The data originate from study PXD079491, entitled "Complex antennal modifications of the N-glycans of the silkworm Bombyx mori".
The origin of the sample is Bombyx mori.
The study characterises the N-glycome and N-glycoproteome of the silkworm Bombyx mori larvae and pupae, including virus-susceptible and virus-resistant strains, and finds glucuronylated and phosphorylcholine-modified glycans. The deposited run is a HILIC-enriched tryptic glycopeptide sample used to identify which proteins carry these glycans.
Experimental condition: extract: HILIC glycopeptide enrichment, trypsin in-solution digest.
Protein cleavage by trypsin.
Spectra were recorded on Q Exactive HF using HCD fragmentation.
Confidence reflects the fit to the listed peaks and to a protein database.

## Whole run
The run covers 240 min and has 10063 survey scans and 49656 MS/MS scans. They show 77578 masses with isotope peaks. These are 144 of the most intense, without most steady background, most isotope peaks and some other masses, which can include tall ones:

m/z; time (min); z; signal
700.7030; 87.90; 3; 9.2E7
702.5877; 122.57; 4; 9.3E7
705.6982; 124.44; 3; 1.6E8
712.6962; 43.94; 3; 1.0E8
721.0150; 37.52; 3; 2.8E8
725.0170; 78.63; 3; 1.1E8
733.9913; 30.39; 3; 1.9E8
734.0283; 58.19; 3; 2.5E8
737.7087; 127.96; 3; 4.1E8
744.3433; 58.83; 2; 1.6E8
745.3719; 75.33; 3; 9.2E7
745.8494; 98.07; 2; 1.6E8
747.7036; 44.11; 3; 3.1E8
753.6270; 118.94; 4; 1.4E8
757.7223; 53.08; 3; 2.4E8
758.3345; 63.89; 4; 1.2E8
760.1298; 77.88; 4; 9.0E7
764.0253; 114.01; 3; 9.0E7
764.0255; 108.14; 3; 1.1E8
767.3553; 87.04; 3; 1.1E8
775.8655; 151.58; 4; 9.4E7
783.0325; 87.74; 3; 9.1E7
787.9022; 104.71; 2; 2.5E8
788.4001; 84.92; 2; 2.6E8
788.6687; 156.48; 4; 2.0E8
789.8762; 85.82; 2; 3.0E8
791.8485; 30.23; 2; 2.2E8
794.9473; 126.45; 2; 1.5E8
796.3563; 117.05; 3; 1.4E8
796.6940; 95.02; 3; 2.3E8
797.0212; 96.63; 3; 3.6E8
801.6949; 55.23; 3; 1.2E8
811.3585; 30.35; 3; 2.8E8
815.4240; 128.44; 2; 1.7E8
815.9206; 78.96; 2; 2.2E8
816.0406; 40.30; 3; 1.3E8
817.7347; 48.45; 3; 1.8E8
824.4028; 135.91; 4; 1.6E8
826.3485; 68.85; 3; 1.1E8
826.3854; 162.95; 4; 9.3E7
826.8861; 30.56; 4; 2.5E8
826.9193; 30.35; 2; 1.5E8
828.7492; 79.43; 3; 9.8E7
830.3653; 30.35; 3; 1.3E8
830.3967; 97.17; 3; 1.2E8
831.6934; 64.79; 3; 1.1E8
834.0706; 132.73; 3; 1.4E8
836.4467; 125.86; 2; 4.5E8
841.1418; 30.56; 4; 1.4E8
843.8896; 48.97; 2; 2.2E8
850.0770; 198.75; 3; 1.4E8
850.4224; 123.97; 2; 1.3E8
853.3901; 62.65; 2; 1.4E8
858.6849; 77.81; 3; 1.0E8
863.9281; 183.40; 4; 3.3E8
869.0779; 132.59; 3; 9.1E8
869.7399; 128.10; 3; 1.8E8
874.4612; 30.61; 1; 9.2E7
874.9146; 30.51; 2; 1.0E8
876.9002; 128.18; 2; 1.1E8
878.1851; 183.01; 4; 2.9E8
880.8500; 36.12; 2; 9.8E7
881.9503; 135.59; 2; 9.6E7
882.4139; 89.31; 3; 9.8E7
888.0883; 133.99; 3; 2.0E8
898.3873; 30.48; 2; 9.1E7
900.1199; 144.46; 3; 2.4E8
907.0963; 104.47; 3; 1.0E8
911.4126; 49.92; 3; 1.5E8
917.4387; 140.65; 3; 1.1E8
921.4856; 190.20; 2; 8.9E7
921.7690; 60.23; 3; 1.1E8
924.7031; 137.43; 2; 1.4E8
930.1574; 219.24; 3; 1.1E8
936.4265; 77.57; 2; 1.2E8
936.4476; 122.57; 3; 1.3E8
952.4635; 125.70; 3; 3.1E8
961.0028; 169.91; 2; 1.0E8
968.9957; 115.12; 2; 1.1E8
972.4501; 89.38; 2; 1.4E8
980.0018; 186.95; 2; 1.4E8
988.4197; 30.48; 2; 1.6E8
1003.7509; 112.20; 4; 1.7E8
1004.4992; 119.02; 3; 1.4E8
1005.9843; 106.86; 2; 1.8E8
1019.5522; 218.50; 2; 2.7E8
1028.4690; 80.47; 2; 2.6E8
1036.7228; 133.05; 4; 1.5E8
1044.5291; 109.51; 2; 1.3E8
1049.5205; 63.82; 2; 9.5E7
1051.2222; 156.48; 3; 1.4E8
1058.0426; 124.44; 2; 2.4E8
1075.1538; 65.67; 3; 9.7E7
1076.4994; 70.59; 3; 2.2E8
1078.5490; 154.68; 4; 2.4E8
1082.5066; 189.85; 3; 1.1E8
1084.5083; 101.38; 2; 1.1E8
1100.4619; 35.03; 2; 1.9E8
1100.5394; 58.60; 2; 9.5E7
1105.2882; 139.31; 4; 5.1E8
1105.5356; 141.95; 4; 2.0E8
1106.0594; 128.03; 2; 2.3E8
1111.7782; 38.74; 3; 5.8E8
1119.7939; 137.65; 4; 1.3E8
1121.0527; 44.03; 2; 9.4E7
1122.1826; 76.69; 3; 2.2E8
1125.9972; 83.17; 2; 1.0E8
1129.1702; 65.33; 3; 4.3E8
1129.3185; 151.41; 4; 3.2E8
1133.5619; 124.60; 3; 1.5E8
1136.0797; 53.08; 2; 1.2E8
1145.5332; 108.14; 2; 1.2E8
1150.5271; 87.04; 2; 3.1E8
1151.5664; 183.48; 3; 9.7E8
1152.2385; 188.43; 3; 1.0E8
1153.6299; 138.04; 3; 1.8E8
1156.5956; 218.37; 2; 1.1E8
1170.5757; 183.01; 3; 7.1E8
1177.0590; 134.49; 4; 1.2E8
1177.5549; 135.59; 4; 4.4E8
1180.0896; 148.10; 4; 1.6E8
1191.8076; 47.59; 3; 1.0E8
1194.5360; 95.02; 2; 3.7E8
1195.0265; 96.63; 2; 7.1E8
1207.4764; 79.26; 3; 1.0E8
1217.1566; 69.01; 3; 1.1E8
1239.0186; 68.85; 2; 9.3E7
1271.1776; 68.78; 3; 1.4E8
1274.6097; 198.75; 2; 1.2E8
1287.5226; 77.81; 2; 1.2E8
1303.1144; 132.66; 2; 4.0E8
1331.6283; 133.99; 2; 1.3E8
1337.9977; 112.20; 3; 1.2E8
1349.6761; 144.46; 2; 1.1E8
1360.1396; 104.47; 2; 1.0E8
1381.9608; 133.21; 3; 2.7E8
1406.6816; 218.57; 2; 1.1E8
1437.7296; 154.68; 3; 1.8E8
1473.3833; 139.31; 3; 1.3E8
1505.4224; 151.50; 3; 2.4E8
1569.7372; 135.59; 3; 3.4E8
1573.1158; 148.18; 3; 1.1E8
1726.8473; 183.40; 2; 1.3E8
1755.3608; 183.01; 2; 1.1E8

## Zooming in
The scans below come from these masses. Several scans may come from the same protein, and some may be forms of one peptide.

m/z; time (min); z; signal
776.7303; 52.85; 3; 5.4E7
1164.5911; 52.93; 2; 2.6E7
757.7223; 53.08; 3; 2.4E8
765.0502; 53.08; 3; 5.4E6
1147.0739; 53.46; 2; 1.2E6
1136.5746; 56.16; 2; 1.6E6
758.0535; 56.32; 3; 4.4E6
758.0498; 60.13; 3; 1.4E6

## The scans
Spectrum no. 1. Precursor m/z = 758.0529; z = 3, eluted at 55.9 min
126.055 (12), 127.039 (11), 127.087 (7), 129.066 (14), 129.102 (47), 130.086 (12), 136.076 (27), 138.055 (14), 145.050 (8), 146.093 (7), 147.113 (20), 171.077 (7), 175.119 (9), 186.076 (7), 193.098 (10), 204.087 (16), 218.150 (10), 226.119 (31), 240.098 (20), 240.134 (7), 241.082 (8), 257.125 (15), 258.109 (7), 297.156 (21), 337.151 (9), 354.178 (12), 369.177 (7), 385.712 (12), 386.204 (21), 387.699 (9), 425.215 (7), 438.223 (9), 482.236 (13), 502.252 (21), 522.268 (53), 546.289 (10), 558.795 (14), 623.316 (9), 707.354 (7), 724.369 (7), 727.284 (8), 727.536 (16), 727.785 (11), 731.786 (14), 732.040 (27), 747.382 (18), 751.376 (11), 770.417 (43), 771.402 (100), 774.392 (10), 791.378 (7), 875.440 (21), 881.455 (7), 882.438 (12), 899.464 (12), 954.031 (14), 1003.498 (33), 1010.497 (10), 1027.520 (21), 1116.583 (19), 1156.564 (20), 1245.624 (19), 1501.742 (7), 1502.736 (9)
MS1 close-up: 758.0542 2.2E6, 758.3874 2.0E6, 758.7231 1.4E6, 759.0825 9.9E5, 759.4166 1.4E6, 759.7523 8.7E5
Fragment annotation: 147.11 is y1 +K, 218.15 is y2 +A, 546.29 is y5 +AQQ(+0.98), 771.40 is y7 +PQ, 386.20 is y7(2+), 899.46 is y8 +Q, 1027.52 is y9 +Q, 1156.56 is y10 +E, 297.16 is b3 +APQ, 522.27 is b5 +PQ, 747.38 is b7 +PQ, 875.44 is b8 +Q, 1003.50 is b9 +Q, 1116.58 is b10 +L, 1245.62 is b11 +E, 1501.74 is b13 +QQ, 129.10 is y1-H2O, 130.09 is y1-NH3, 882.44 is y8-NH3, 1010.50 is y9-NH3, 226.12 is internal PQ, 240.10 is internal EQ-H2O, 257.13 is internal QQ, 258.11 is internal EQ, 354.18 is internal QPQ, 425.22 is internal QPQA, 482.24 is internal QPQQ, 707.35 is internal PQPQQQ, 724.37 is internal PQQQLE, 1502.74 is b13 iso1
Best candidate: APQPQPQQQLEQQPQAQQ(+0.98)AK [about even, 50%]; else APQPQPQQQLEQQPQAQ(+0.98)QAK [about even, 40%]; else PAQPQPQQQLEQQPQAQ(+0.98)QAK [less likely, 5%]
Protein: Y-box protein (ybp, A2A246)

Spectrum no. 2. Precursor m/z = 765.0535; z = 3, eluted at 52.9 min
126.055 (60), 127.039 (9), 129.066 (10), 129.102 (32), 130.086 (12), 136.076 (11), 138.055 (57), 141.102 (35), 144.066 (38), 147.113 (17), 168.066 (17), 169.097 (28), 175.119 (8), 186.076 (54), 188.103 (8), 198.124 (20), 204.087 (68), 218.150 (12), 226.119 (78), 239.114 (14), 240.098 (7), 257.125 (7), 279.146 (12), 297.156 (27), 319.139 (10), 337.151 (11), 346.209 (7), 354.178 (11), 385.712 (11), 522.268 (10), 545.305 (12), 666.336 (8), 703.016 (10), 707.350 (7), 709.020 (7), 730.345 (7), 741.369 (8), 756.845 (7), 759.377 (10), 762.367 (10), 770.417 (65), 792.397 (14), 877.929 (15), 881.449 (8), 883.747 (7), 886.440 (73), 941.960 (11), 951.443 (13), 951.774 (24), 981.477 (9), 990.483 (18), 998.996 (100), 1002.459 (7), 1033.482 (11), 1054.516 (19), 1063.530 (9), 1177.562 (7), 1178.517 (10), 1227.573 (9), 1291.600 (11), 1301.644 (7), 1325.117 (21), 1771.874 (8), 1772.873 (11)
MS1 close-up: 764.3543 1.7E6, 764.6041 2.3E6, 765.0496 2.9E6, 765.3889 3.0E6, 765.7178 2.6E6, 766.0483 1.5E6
Fragment annotation: 147.11 is y1 +K, 218.15 is y2 +A, 346.21 is y3 +Q, 545.31 is y5 +AQ, 770.42 is y7 +PQ, 385.71 is y7(2+), 1177.56 is y10 +E(+21.98)QQ, 1771.87 is y15, 886.44 is y15(2+), 999.00 is y17(2+) +PQ, 666.34 is y17(3+), 709.02 is y18(3+) +Q, 741.37 is y19(3+) +P, 169.10 is b2 +AP, 297.16 is b3 +Q, 522.27 is b5 +PQ, 129.10 is y1-H2O, 130.09 is y1-NH3, 881.45 is y8-NH3, 877.93 is y15-NH3(2+), 941.96 is y16-NH3(2+), 990.48 is y17-NH3(2+), 1054.52 is y18-NH3(2+), 279.15 is b3-H2O, 141.10 is a2, 759.38 is precursor-NH3(3+), 198.12 is internal PQ-CO, 226.12 is internal PQ, 257.13 is internal QQ, 354.18 is internal QPQ, 707.35 is internal PQPQQQ, 1772.87 is y15 iso1
Best candidate: APQPQPQQQLEQQPQAQQAK with a sodium ion in place of a proton (+21.982 Da); the site is not settled [about even, 40%]
Protein: Y-box protein (ybp, A2A246), if the peptide is right

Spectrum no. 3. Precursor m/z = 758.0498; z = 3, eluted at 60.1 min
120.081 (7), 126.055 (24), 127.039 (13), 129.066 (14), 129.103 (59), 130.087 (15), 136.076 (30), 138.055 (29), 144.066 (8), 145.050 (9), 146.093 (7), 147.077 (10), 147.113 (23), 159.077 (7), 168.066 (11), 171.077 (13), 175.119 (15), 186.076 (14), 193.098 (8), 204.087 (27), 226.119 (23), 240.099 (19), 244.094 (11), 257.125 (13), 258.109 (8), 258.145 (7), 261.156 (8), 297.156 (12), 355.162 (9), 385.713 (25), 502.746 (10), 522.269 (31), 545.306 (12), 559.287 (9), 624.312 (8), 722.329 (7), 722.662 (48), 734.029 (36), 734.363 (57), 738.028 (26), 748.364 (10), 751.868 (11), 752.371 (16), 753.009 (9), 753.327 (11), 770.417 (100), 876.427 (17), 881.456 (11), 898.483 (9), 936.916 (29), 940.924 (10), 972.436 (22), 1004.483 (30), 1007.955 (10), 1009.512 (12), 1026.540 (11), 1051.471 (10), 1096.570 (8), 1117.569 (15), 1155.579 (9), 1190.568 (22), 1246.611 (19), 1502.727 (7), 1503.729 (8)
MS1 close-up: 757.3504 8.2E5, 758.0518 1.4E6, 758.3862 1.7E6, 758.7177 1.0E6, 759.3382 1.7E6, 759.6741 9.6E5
Fragment annotation: 147.11 is y1 +K, 545.31 is y5, 770.42 is y7 +PQ, 385.71 is y7(2+), 898.48 is y8 +Q, 1026.54 is y9 +Q, 1155.58 is y10 +E, 297.16 is b3 +APQ, 522.27 is b5 +PQ, 748.36 is b7 +PQ(+0.98), 876.43 is b8 +Q, 1004.48 is b9 +Q, 1117.57 is b10 +L, 1246.61 is b11 +E, 1502.73 is b13 +QQ, 129.10 is y1-H2O, 130.09 is y1-NH3, 881.46 is y8-NH3, 1009.51 is y9-NH3, 752.37 is precursor-NH3(3+), 355.16 is internal QPQ(+0.98), 624.31 is internal PQAQQA, 1503.73 is b13 iso1
Best candidate: APQPQPQ(+0.98)QQLEQQPQAQQAK [more likely than not, 80%]; else APQPQPQQ(+0.98)QLEQQPQAQQAK [less likely, 10%]
Positional isomers that this scan does not fully resolve.
Protein: Y-box protein (ybp, A2A246)

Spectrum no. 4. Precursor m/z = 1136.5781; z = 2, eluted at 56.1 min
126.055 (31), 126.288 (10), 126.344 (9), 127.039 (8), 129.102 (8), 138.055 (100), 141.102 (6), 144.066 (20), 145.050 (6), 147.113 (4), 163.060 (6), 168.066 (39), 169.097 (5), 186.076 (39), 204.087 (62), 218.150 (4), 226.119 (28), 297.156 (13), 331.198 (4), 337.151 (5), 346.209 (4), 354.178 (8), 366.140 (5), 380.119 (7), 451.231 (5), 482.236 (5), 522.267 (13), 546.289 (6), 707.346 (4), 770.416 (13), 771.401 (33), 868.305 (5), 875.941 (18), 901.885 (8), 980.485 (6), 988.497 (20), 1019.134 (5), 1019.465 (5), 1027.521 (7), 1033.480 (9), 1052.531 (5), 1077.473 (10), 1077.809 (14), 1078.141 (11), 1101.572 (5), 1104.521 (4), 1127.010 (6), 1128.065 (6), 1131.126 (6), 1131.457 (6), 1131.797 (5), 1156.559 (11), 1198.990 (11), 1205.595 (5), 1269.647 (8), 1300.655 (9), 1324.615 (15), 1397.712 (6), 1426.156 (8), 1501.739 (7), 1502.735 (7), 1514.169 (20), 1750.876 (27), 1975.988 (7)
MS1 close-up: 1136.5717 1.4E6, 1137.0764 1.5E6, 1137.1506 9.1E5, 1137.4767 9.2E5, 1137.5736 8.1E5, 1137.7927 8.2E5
Fragment annotation: 147.11 is y1 +K, 218.15 is y2 +A, 346.21 is y3 +Q, 546.29 is y5 +AQ(+0.98), 771.40 is y7 +PQ, 1027.52 is y9 +QQ, 1156.56 is y10 +E, 1269.65 is y11 +L, 1397.71 is y12 +Q, 1750.88 is y15 +PQQ, 875.94 is y15(2+), 1975.99 is y17 +PQ, 988.50 is y17(2+), 1052.53 is y18(2+) +Q, 169.10 is b2 +AP, 297.16 is b3 +Q, 522.27 is b5 +PQ, 1501.74 is b13, 129.10 is y1-H2O, 141.10 is a2, 1128.07 is precursor-NH3(2+), 354.18 is internal QPQ, 451.23 is internal PQPQ, 482.24 is internal QPQQ, 707.35 is internal PQPQQQ, 1502.74 is b13 iso1
Best candidate: APQPQPQQQLEQQPQAQ(+0.98)QAK [highly likely, 90%]
Protein: Y-box protein (ybp, A2A246)

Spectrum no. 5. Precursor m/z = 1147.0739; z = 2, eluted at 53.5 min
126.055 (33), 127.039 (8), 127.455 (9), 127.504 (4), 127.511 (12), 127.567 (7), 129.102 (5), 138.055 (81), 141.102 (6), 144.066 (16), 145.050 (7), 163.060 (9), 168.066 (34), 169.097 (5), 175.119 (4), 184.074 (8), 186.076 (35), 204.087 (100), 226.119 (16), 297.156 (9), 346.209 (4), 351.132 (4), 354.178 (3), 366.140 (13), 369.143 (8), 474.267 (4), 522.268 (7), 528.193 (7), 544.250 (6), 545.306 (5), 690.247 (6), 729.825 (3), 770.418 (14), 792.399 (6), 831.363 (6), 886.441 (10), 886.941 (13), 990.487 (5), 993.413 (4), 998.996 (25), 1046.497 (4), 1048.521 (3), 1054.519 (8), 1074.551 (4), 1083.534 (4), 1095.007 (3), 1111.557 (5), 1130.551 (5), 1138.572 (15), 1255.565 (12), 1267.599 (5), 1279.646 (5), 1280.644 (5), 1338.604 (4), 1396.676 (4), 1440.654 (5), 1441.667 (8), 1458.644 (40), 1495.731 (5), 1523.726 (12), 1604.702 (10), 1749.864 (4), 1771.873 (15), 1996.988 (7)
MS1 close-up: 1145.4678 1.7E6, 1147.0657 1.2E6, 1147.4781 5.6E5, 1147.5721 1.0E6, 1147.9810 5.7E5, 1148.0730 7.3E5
Fragment annotation: 346.21 is y3 +QAK, 474.27 is y4 +Q, 545.31 is y5 +A, 770.42 is y7 +PQ, 1771.87 is y15, 886.44 is y15(2+), 1996.99 is y17 +PQ, 999.00 is y17(2+), 1111.56 is y19(2+) +PQ, 169.10 is b2 +AP, 297.16 is b3 +Q, 522.27 is b5 +PQ, 1267.60 is b11, 1523.73 is b13 +QQ, 129.10 is y1-H2O, 990.49 is y17-NH3(2+), 1054.52 is y18-NH3(2+), 141.10 is a2, 1495.73 is a13, 354.18 is internal QPQ, 886.94 is y15(2+) iso1
Best candidate: APQPQPQQQLEQQPQAQQAK and a sodium ion in place of a proton (+21.982 Da), position not fixed by the fragments [about even, 40%]
Protein: Y-box protein (ybp, A2A246), if the peptide is right

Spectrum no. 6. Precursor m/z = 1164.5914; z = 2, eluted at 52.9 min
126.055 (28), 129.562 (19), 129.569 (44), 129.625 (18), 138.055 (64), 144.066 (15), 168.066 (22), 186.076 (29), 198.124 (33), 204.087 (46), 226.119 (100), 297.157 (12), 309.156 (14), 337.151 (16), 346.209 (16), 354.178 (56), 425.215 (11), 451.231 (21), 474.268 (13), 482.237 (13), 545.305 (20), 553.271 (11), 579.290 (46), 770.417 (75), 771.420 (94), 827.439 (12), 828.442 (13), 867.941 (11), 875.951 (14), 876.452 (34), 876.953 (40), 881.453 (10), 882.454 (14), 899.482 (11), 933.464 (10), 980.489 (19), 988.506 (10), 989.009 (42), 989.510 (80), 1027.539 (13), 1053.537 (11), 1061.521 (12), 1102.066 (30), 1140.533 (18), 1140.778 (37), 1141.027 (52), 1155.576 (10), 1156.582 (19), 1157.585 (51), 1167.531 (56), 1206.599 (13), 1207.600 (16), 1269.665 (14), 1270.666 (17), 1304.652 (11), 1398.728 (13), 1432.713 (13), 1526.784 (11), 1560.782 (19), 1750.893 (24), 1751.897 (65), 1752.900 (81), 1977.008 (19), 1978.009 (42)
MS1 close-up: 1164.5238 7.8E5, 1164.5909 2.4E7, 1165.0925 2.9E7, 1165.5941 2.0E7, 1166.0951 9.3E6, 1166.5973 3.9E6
Fragment annotation: 346.21 is y3 +QAK, 474.27 is y4 +Q, 545.31 is y5 +A, 770.42 is y7 +PQ, 1155.58 is y10 +EQQ, 226.12 is b2 +(+57.02)-AP, 354.18 is b3 +Q, 451.23 is b4 +P, 579.29 is b5 +Q, 881.45 is y8-NH3, 337.15 is b3-NH3, 1156.58 is b10-NH3, 198.12 is a2, 297.16 is internal PQA, 425.22 is internal QPQA, 482.24 is internal QPQQ, 553.27 is internal PQAQQ
Best candidate: (+57.02)-APQPQPQQQLEQQPQAQQAK [about even, 40%]
Protein: Y-box protein (ybp, A2A246), if the peptide is right

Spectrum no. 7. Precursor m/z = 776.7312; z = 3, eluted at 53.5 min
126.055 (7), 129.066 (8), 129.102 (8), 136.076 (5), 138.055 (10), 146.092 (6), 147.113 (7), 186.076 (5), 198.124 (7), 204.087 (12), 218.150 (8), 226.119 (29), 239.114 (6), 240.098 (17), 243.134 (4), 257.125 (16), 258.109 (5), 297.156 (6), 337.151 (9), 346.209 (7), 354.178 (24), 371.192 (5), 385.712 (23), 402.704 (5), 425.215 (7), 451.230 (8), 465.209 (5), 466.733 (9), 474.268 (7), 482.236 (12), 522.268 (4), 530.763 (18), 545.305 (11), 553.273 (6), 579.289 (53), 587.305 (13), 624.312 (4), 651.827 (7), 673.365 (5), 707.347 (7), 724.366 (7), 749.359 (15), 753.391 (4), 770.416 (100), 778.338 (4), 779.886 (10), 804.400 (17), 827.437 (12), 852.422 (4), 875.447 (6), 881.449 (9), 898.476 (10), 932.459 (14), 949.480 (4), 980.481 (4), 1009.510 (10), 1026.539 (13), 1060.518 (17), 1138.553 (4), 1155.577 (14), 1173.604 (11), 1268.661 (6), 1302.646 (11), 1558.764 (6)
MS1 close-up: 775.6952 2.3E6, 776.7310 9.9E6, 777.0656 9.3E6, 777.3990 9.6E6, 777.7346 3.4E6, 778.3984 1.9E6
Relative to scan 4, the neutral mass is about 56.03 Da heavier. Shared peaks include that scan's y1, y2 and y3.
Fragment annotation: 147.11 is y1 +K, 218.15 is y2 +A, 346.21 is y3 +Q, 474.27 is y4 +Q, 545.31 is y5 +A, 673.37 is y6 +Q, 770.42 is y7 +P, 385.71 is y7(2+), 898.48 is y8 +Q, 1026.54 is y9 +Q, 1155.58 is y10 +E, 1268.66 is y11 +L, 875.45 is y15(2+), 129.07 is b1 +(+57.02)-A, 226.12 is b2 +P, 354.18 is b3 +Q, 451.23 is b4 +P, 579.29 is b5 +Q, 804.40 is b7 +PQ, 932.46 is b8 +Q, 1060.52 is b9 +Q, 1173.60 is b10 +L, 1302.65 is b11 +E, 1558.76 is b13 +QQ, 129.10 is y1-H2O, 753.39 is y7-NH3, 881.45 is y8-NH3, 1009.51 is y9-NH3, 1138.55 is y10-NH3, 337.15 is b3-NH3, 198.12 is a2, 240.10 is internal EQ-H2O, 243.13 is internal LE, 257.13 is internal QQ, 258.11 is internal EQ, 297.16 is internal PQA, 371.19 is internal QLE, 425.22 is internal QPQA, 482.24 is internal QPQQ, 553.27 is internal PQAQQ, 624.31 is internal PQAQQA, 707.35 is internal PQPQQQ, 724.37 is internal PQQQLE
Best candidate: (+57.02)-APQPQPQQQLEQQPQAQQAK [more likely than not, 80%]
Protein: Y-box protein (ybp, A2A246), if the peptide is right

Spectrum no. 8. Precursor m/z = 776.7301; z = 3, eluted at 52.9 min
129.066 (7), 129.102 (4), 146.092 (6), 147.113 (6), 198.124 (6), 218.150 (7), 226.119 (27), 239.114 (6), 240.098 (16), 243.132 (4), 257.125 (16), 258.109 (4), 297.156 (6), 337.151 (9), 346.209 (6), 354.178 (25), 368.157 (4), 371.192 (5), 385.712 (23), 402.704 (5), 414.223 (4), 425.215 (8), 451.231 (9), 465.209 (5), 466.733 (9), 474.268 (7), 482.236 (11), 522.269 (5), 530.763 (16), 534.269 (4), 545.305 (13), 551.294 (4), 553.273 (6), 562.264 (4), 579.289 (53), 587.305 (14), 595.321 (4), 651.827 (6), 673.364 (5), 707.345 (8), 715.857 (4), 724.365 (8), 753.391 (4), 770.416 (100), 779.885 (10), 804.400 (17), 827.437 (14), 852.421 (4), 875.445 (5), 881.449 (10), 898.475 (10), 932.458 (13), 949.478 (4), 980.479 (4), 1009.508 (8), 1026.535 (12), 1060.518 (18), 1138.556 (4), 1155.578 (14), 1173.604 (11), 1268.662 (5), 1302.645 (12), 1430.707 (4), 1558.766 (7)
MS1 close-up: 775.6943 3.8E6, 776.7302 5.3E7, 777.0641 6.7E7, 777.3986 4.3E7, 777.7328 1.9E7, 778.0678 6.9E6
Relative to scan 4, this peptide measures about 56.03 Da heavier. The peaks in common include scan 4's y1, y2 and y3.
Fragment annotation: 147.11 is y1 +K, 218.15 is y2 +A, 346.21 is y3 +Q, 474.27 is y4 +Q, 545.31 is y5 +A, 673.36 is y6 +Q, 770.42 is y7 +P, 385.71 is y7(2+), 898.48 is y8 +Q, 1026.54 is y9 +Q, 1155.58 is y10 +E, 1268.66 is y11 +L, 875.45 is y15(2+), 129.07 is b1 +(+57.02)-A, 226.12 is b2 +P, 354.18 is b3 +Q, 451.23 is b4 +P, 579.29 is b5 +Q, 804.40 is b7 +PQ, 932.46 is b8 +Q, 1060.52 is b9 +Q, 1173.60 is b10 +L, 1302.65 is b11 +E, 1430.71 is b12 +Q, 1558.77 is b13 +Q, 129.10 is y1-H2O, 753.39 is y7-NH3, 881.45 is y8-NH3, 1009.51 is y9-NH3, 1138.56 is y10-NH3, 337.15 is b3-NH3, 562.26 is b5-NH3, 198.12 is a2, 551.29 is a5, 240.10 is internal EQ-H2O, 243.13 is internal LE, 257.13 is internal QQ, 258.11 is internal EQ, 297.16 is internal PQA, 371.19 is internal QLE, 425.22 is internal QPQA, 482.24 is internal QPQQ, 553.27 is internal PQAQQ, 595.32 is internal PQQQL, 707.35 is internal PQPQQQ, 724.37 is internal PQQQLE
Best candidate: (+57.02)-APQPQPQQQLEQQPQAQQAK [more likely than not, 75%]
Protein: Y-box protein (ybp, A2A246), if the peptide is right

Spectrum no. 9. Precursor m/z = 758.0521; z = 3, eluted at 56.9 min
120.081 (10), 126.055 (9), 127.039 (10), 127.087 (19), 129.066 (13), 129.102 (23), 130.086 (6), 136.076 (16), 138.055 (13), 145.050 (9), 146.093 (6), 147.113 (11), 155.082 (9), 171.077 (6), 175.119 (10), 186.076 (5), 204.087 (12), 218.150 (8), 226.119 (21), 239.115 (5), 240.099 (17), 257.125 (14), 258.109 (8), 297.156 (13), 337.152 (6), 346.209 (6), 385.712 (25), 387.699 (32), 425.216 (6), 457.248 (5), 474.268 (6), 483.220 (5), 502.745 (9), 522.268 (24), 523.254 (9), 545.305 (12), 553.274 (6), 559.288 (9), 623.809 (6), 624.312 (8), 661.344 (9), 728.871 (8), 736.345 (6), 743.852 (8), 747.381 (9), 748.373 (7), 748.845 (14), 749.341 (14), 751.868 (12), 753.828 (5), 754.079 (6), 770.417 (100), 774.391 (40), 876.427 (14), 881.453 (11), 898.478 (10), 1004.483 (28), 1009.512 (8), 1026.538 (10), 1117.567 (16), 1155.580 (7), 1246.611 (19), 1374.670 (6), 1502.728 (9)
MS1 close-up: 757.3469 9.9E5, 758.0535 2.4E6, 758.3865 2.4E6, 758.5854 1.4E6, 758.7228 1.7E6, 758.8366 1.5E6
The same neutral mass as scan 4, in a different charge state. A modification may sit on another residue here, which would move the fragments between the two sites. Recurring here: that scan's b3, b5, y1, y2 and y3.
Fragment annotation: 147.11 is y1 +K, 218.15 is y2 +A, 346.21 is y3 +Q, 474.27 is y4 +Q, 545.31 is y5 +A, 770.42 is y7 +PQ, 385.71 is y7(2+), 898.48 is y8 +Q, 1026.54 is y9 +Q, 1155.58 is y10 +E, 297.16 is b3 +APQ, 522.27 is b5 +PQ, 747.38 is b7 +PQ, 876.43 is b8 +Q(+0.98), 1004.48 is b9 +Q, 1117.57 is b10 +L, 1246.61 is b11 +E, 1374.67 is b12 +Q, 1502.73 is b13 +Q, 129.10 is y1-H2O, 130.09 is y1-NH3, 881.45 is y8-NH3, 1009.51 is y9-NH3, 226.12 is internal PQ, 257.13 is internal QQ, 258.11 is internal QQ(+0.98), 425.22 is internal QPQA, 483.22 is internal QPQQ(+0.98), 553.27 is internal PQAQQ, 624.31 is internal PQAQQA
Best candidate: APQPQPQQ(+0.98)QLEQQPQAQQAK [about even, 55%]; else APQPQ(+0.98)PQQQLEQQPQAQQAK [less likely, 15%]; else APQPQPQ(+0.98)QQLEQQPQAQQAK [less likely, 15%]; else APQPQPQQQ(+0.98)LEQQPQAQQAK [less likely, 5%]
Positional isomers that this scan does not fully resolve.
Protein: Y-box protein (ybp, A2A246)

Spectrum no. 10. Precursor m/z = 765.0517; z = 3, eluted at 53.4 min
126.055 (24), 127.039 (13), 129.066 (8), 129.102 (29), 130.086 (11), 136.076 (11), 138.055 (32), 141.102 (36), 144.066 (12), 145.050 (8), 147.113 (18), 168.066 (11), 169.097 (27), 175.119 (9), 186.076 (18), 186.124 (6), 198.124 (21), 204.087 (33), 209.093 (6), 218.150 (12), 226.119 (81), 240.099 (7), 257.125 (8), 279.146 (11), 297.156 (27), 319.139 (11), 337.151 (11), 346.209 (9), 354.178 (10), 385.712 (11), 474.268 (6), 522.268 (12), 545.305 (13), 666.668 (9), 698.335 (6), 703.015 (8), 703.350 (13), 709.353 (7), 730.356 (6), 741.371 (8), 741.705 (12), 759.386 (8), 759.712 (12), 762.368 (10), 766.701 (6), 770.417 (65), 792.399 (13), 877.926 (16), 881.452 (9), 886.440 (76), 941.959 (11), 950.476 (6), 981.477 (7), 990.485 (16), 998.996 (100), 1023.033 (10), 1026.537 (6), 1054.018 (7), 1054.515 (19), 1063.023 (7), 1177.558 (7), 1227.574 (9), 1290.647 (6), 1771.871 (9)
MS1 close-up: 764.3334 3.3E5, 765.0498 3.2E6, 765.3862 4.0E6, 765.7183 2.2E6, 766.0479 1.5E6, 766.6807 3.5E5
Against scan 4, this peptide measures about 20.99 Da heavier. Shared peaks include that scan's b2, b3, b5, y1, y2 and y3. Moved by the same mass, divided by the ion's charge: scan 4's y10 to 1177.56, y11 to 1290.65, y15 to 1771.87, y15(2+) to 886.44, y17(2+) to 999.00.
Fragment annotation: 147.11 is y1 +K, 218.15 is y2 +A, 346.21 is y3 +Q, 474.27 is y4 +Q, 545.31 is y5 +A, 770.42 is y7 +PQ, 385.71 is y7(2+), 1026.54 is y9 +QQ, 1177.56 is y10 +E(+21.98), 1290.65 is y11 +L, 1771.87 is y15, 886.44 is y15(2+), 950.48 is y16(2+) +Q, 999.00 is y17(2+) +P, 1063.02 is y18(2+) +Q, 741.37 is y19(3+) +P, 169.10 is b2 +AP, 297.16 is b3 +Q, 522.27 is b5 +PQ, 129.10 is y1-H2O, 130.09 is y1-NH3, 881.45 is y8-NH3, 877.93 is y15-NH3(2+), 941.96 is y16-NH3(2+), 990.49 is y17-NH3(2+), 1054.02 is y18-H2O(2+), 1054.52 is y18-NH3(2+), 279.15 is b3-H2O, 730.36 is b7-NH3, 141.10 is a2, 198.12 is internal PQ-CO, 226.12 is internal PQ, 257.13 is internal QQ, 354.18 is internal QPQ, 741.71 is y19(3+) iso1
Best candidate: APQPQPQQQLEQQPQAQQAK plus a sodium ion in place of a proton (+21.982 Da), site not determined [highly likely, 90%]
Protein: Y-box protein (ybp, A2A246)

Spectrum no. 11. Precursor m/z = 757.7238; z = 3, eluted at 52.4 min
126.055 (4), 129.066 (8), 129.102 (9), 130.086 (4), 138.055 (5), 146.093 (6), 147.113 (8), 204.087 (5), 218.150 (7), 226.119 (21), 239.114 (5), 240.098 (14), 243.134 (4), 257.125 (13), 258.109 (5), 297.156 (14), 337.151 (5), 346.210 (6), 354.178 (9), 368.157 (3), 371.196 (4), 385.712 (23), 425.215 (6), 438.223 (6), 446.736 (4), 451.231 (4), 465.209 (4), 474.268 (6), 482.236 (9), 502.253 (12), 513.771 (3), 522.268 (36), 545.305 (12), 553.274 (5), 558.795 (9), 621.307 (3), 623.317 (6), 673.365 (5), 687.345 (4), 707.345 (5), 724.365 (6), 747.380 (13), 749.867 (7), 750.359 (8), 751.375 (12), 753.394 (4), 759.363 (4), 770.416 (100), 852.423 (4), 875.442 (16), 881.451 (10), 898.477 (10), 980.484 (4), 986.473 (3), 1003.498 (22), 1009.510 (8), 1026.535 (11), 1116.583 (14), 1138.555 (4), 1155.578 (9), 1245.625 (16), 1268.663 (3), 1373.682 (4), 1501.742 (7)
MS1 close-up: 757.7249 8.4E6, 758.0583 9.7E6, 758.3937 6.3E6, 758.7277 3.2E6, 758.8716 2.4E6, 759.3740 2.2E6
Relative to scan 4, this peptide measures about 0.99 Da lighter. The peaks in common include scan 4's b3, b5, b13, y1, y2 and y3. Moved by the same mass: that scan's y5 to 545.31, y7 to 770.42, y9 to 1026.54, y10 to 1155.58, y11 to 1268.66.
Fragment annotation: 147.11 is y1 +K, 218.15 is y2 +A, 346.21 is y3 +Q, 474.27 is y4 +Q, 545.31 is y5 +A, 673.37 is y6 +Q, 770.42 is y7 +P, 385.71 is y7(2+), 898.48 is y8 +Q, 1026.54 is y9 +Q, 513.77 is y9(2+), 1155.58 is y10 +E, 1268.66 is y11 +L, 297.16 is b3 +APQ, 522.27 is b5 +PQ, 747.38 is b7 +PQ, 875.44 is b8 +Q, 1003.50 is b9 +Q, 1116.58 is b10 +L, 1245.63 is b11 +E, 1373.68 is b12 +Q, 1501.74 is b13 +Q, 129.10 is y1-H2O, 130.09 is y1-NH3, 753.39 is y7-NH3, 881.45 is y8-NH3, 1009.51 is y9-NH3, 1138.56 is y10-NH3, 986.47 is b9-NH3, 226.12 is internal PQ, 240.10 is internal EQ-H2O, 243.13 is internal LE, 257.13 is internal QQ, 258.11 is internal EQ, 354.18 is internal QPQ, 371.20 is internal QLE, 425.22 is internal QPQA, 451.23 is internal PQPQ, 482.24 is internal QPQQ, 553.27 is internal PQAQQ, 707.35 is internal PQPQQQ, 724.37 is internal PQQQLE
Best candidate: APQPQPQQQLEQQPQAQQAK [more likely than not, 80%]; else PAQPQPQQQLEQQPQAQQAK [less likely, 20%]
The order of two neighbouring residues is in doubt.
Protein: Y-box protein (ybp, A2A246), if the peptide is right

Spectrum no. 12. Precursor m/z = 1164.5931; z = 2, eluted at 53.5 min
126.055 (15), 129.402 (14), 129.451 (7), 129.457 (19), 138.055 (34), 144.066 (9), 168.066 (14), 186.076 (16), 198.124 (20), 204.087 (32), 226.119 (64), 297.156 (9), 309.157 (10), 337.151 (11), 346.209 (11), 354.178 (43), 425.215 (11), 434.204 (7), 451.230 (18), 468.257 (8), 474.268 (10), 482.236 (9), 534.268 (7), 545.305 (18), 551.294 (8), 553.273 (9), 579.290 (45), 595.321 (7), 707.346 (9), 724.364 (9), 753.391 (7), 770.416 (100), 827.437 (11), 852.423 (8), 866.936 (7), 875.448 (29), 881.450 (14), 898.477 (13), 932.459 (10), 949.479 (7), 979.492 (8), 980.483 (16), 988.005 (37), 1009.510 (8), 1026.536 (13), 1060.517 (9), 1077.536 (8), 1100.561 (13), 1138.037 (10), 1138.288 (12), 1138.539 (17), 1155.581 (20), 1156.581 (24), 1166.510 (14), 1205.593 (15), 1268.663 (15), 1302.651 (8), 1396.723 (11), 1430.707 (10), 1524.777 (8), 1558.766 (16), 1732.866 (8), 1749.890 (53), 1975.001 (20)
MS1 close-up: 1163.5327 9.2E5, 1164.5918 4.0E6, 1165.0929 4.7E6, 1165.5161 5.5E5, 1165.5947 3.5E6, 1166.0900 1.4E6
Against scan 10, the neutral mass is about 35.04 Da heavier. Shared peaks include scan 10's y3, y4, y5, y7 and y9.
Fragment annotation: 346.21 is y3 +QAK, 474.27 is y4 +Q, 545.31 is y5 +A, 770.42 is y7 +PQ, 898.48 is y8 +Q, 1026.54 is y9 +Q, 1155.58 is y10 +E, 1268.66 is y11 +L, 1396.72 is y12 +Q, 1524.78 is y13 +Q, 1749.89 is y15 +PQ, 875.45 is y15(2+), 1975.00 is y17 +PQ, 988.01 is y17(2+), 1100.56 is y19(2+) +PQ, 226.12 is b2 +(+57.02)-AP, 354.18 is b3 +Q, 451.23 is b4 +P, 579.29 is b5 +Q, 932.46 is b8 +PQQ, 1060.52 is b9 +Q, 1302.65 is b11 +LE, 1430.71 is b12 +Q, 1558.77 is b13 +Q, 753.39 is y7-NH3, 881.45 is y8-NH3, 1009.51 is y9-NH3, 1732.87 is y15-NH3, 866.94 is y15-NH3(2+), 979.49 is y17-NH3(2+), 337.15 is b3-NH3, 434.20 is b4-NH3, 1156.58 is b10-NH3, 198.12 is a2, 551.29 is a5, 297.16 is internal PQA, 425.22 is internal QPQA, 482.24 is internal QPQQ, 553.27 is internal PQAQQ, 595.32 is internal PQQQL, 707.35 is internal PQPQQQ, 724.36 is internal PQQQLE
Best candidate: (+57.02)-APQPQPQQQLEQQPQAQQAK [highly likely, 85%]
Protein: Y-box protein (ybp, A2A246)

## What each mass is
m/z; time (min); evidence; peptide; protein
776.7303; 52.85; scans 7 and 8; (+57.02)-APQPQPQQQLEQQPQAQQAK (uncertain); ybp, if the peptide is right
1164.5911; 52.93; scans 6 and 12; (+57.02)-APQPQPQQQLEQQPQAQQAK; ybp
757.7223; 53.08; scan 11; APQPQPQQQLEQQPQAQQAK (uncertain); ybp, if the peptide is right
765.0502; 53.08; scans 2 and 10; APQPQPQQQLEQQPQAQQAK plus a sodium ion in place of a proton (+21.982 Da), site not determined; ybp
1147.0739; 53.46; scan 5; APQPQPQQQLEQQPQAQQAK plus a sodium ion in place of a proton (+21.982 Da), site not determined (only a guess); ybp, if the peptide is right
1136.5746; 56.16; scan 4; APQPQPQQQLEQQPQAQ(+0.98)QAK; ybp
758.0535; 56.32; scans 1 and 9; APQPQPQQ(+0.98)QLEQQPQAQQAK (site uncertain); ybp
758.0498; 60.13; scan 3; APQPQPQ(+0.98)QQLEQQPQAQQAK (site uncertain); ybp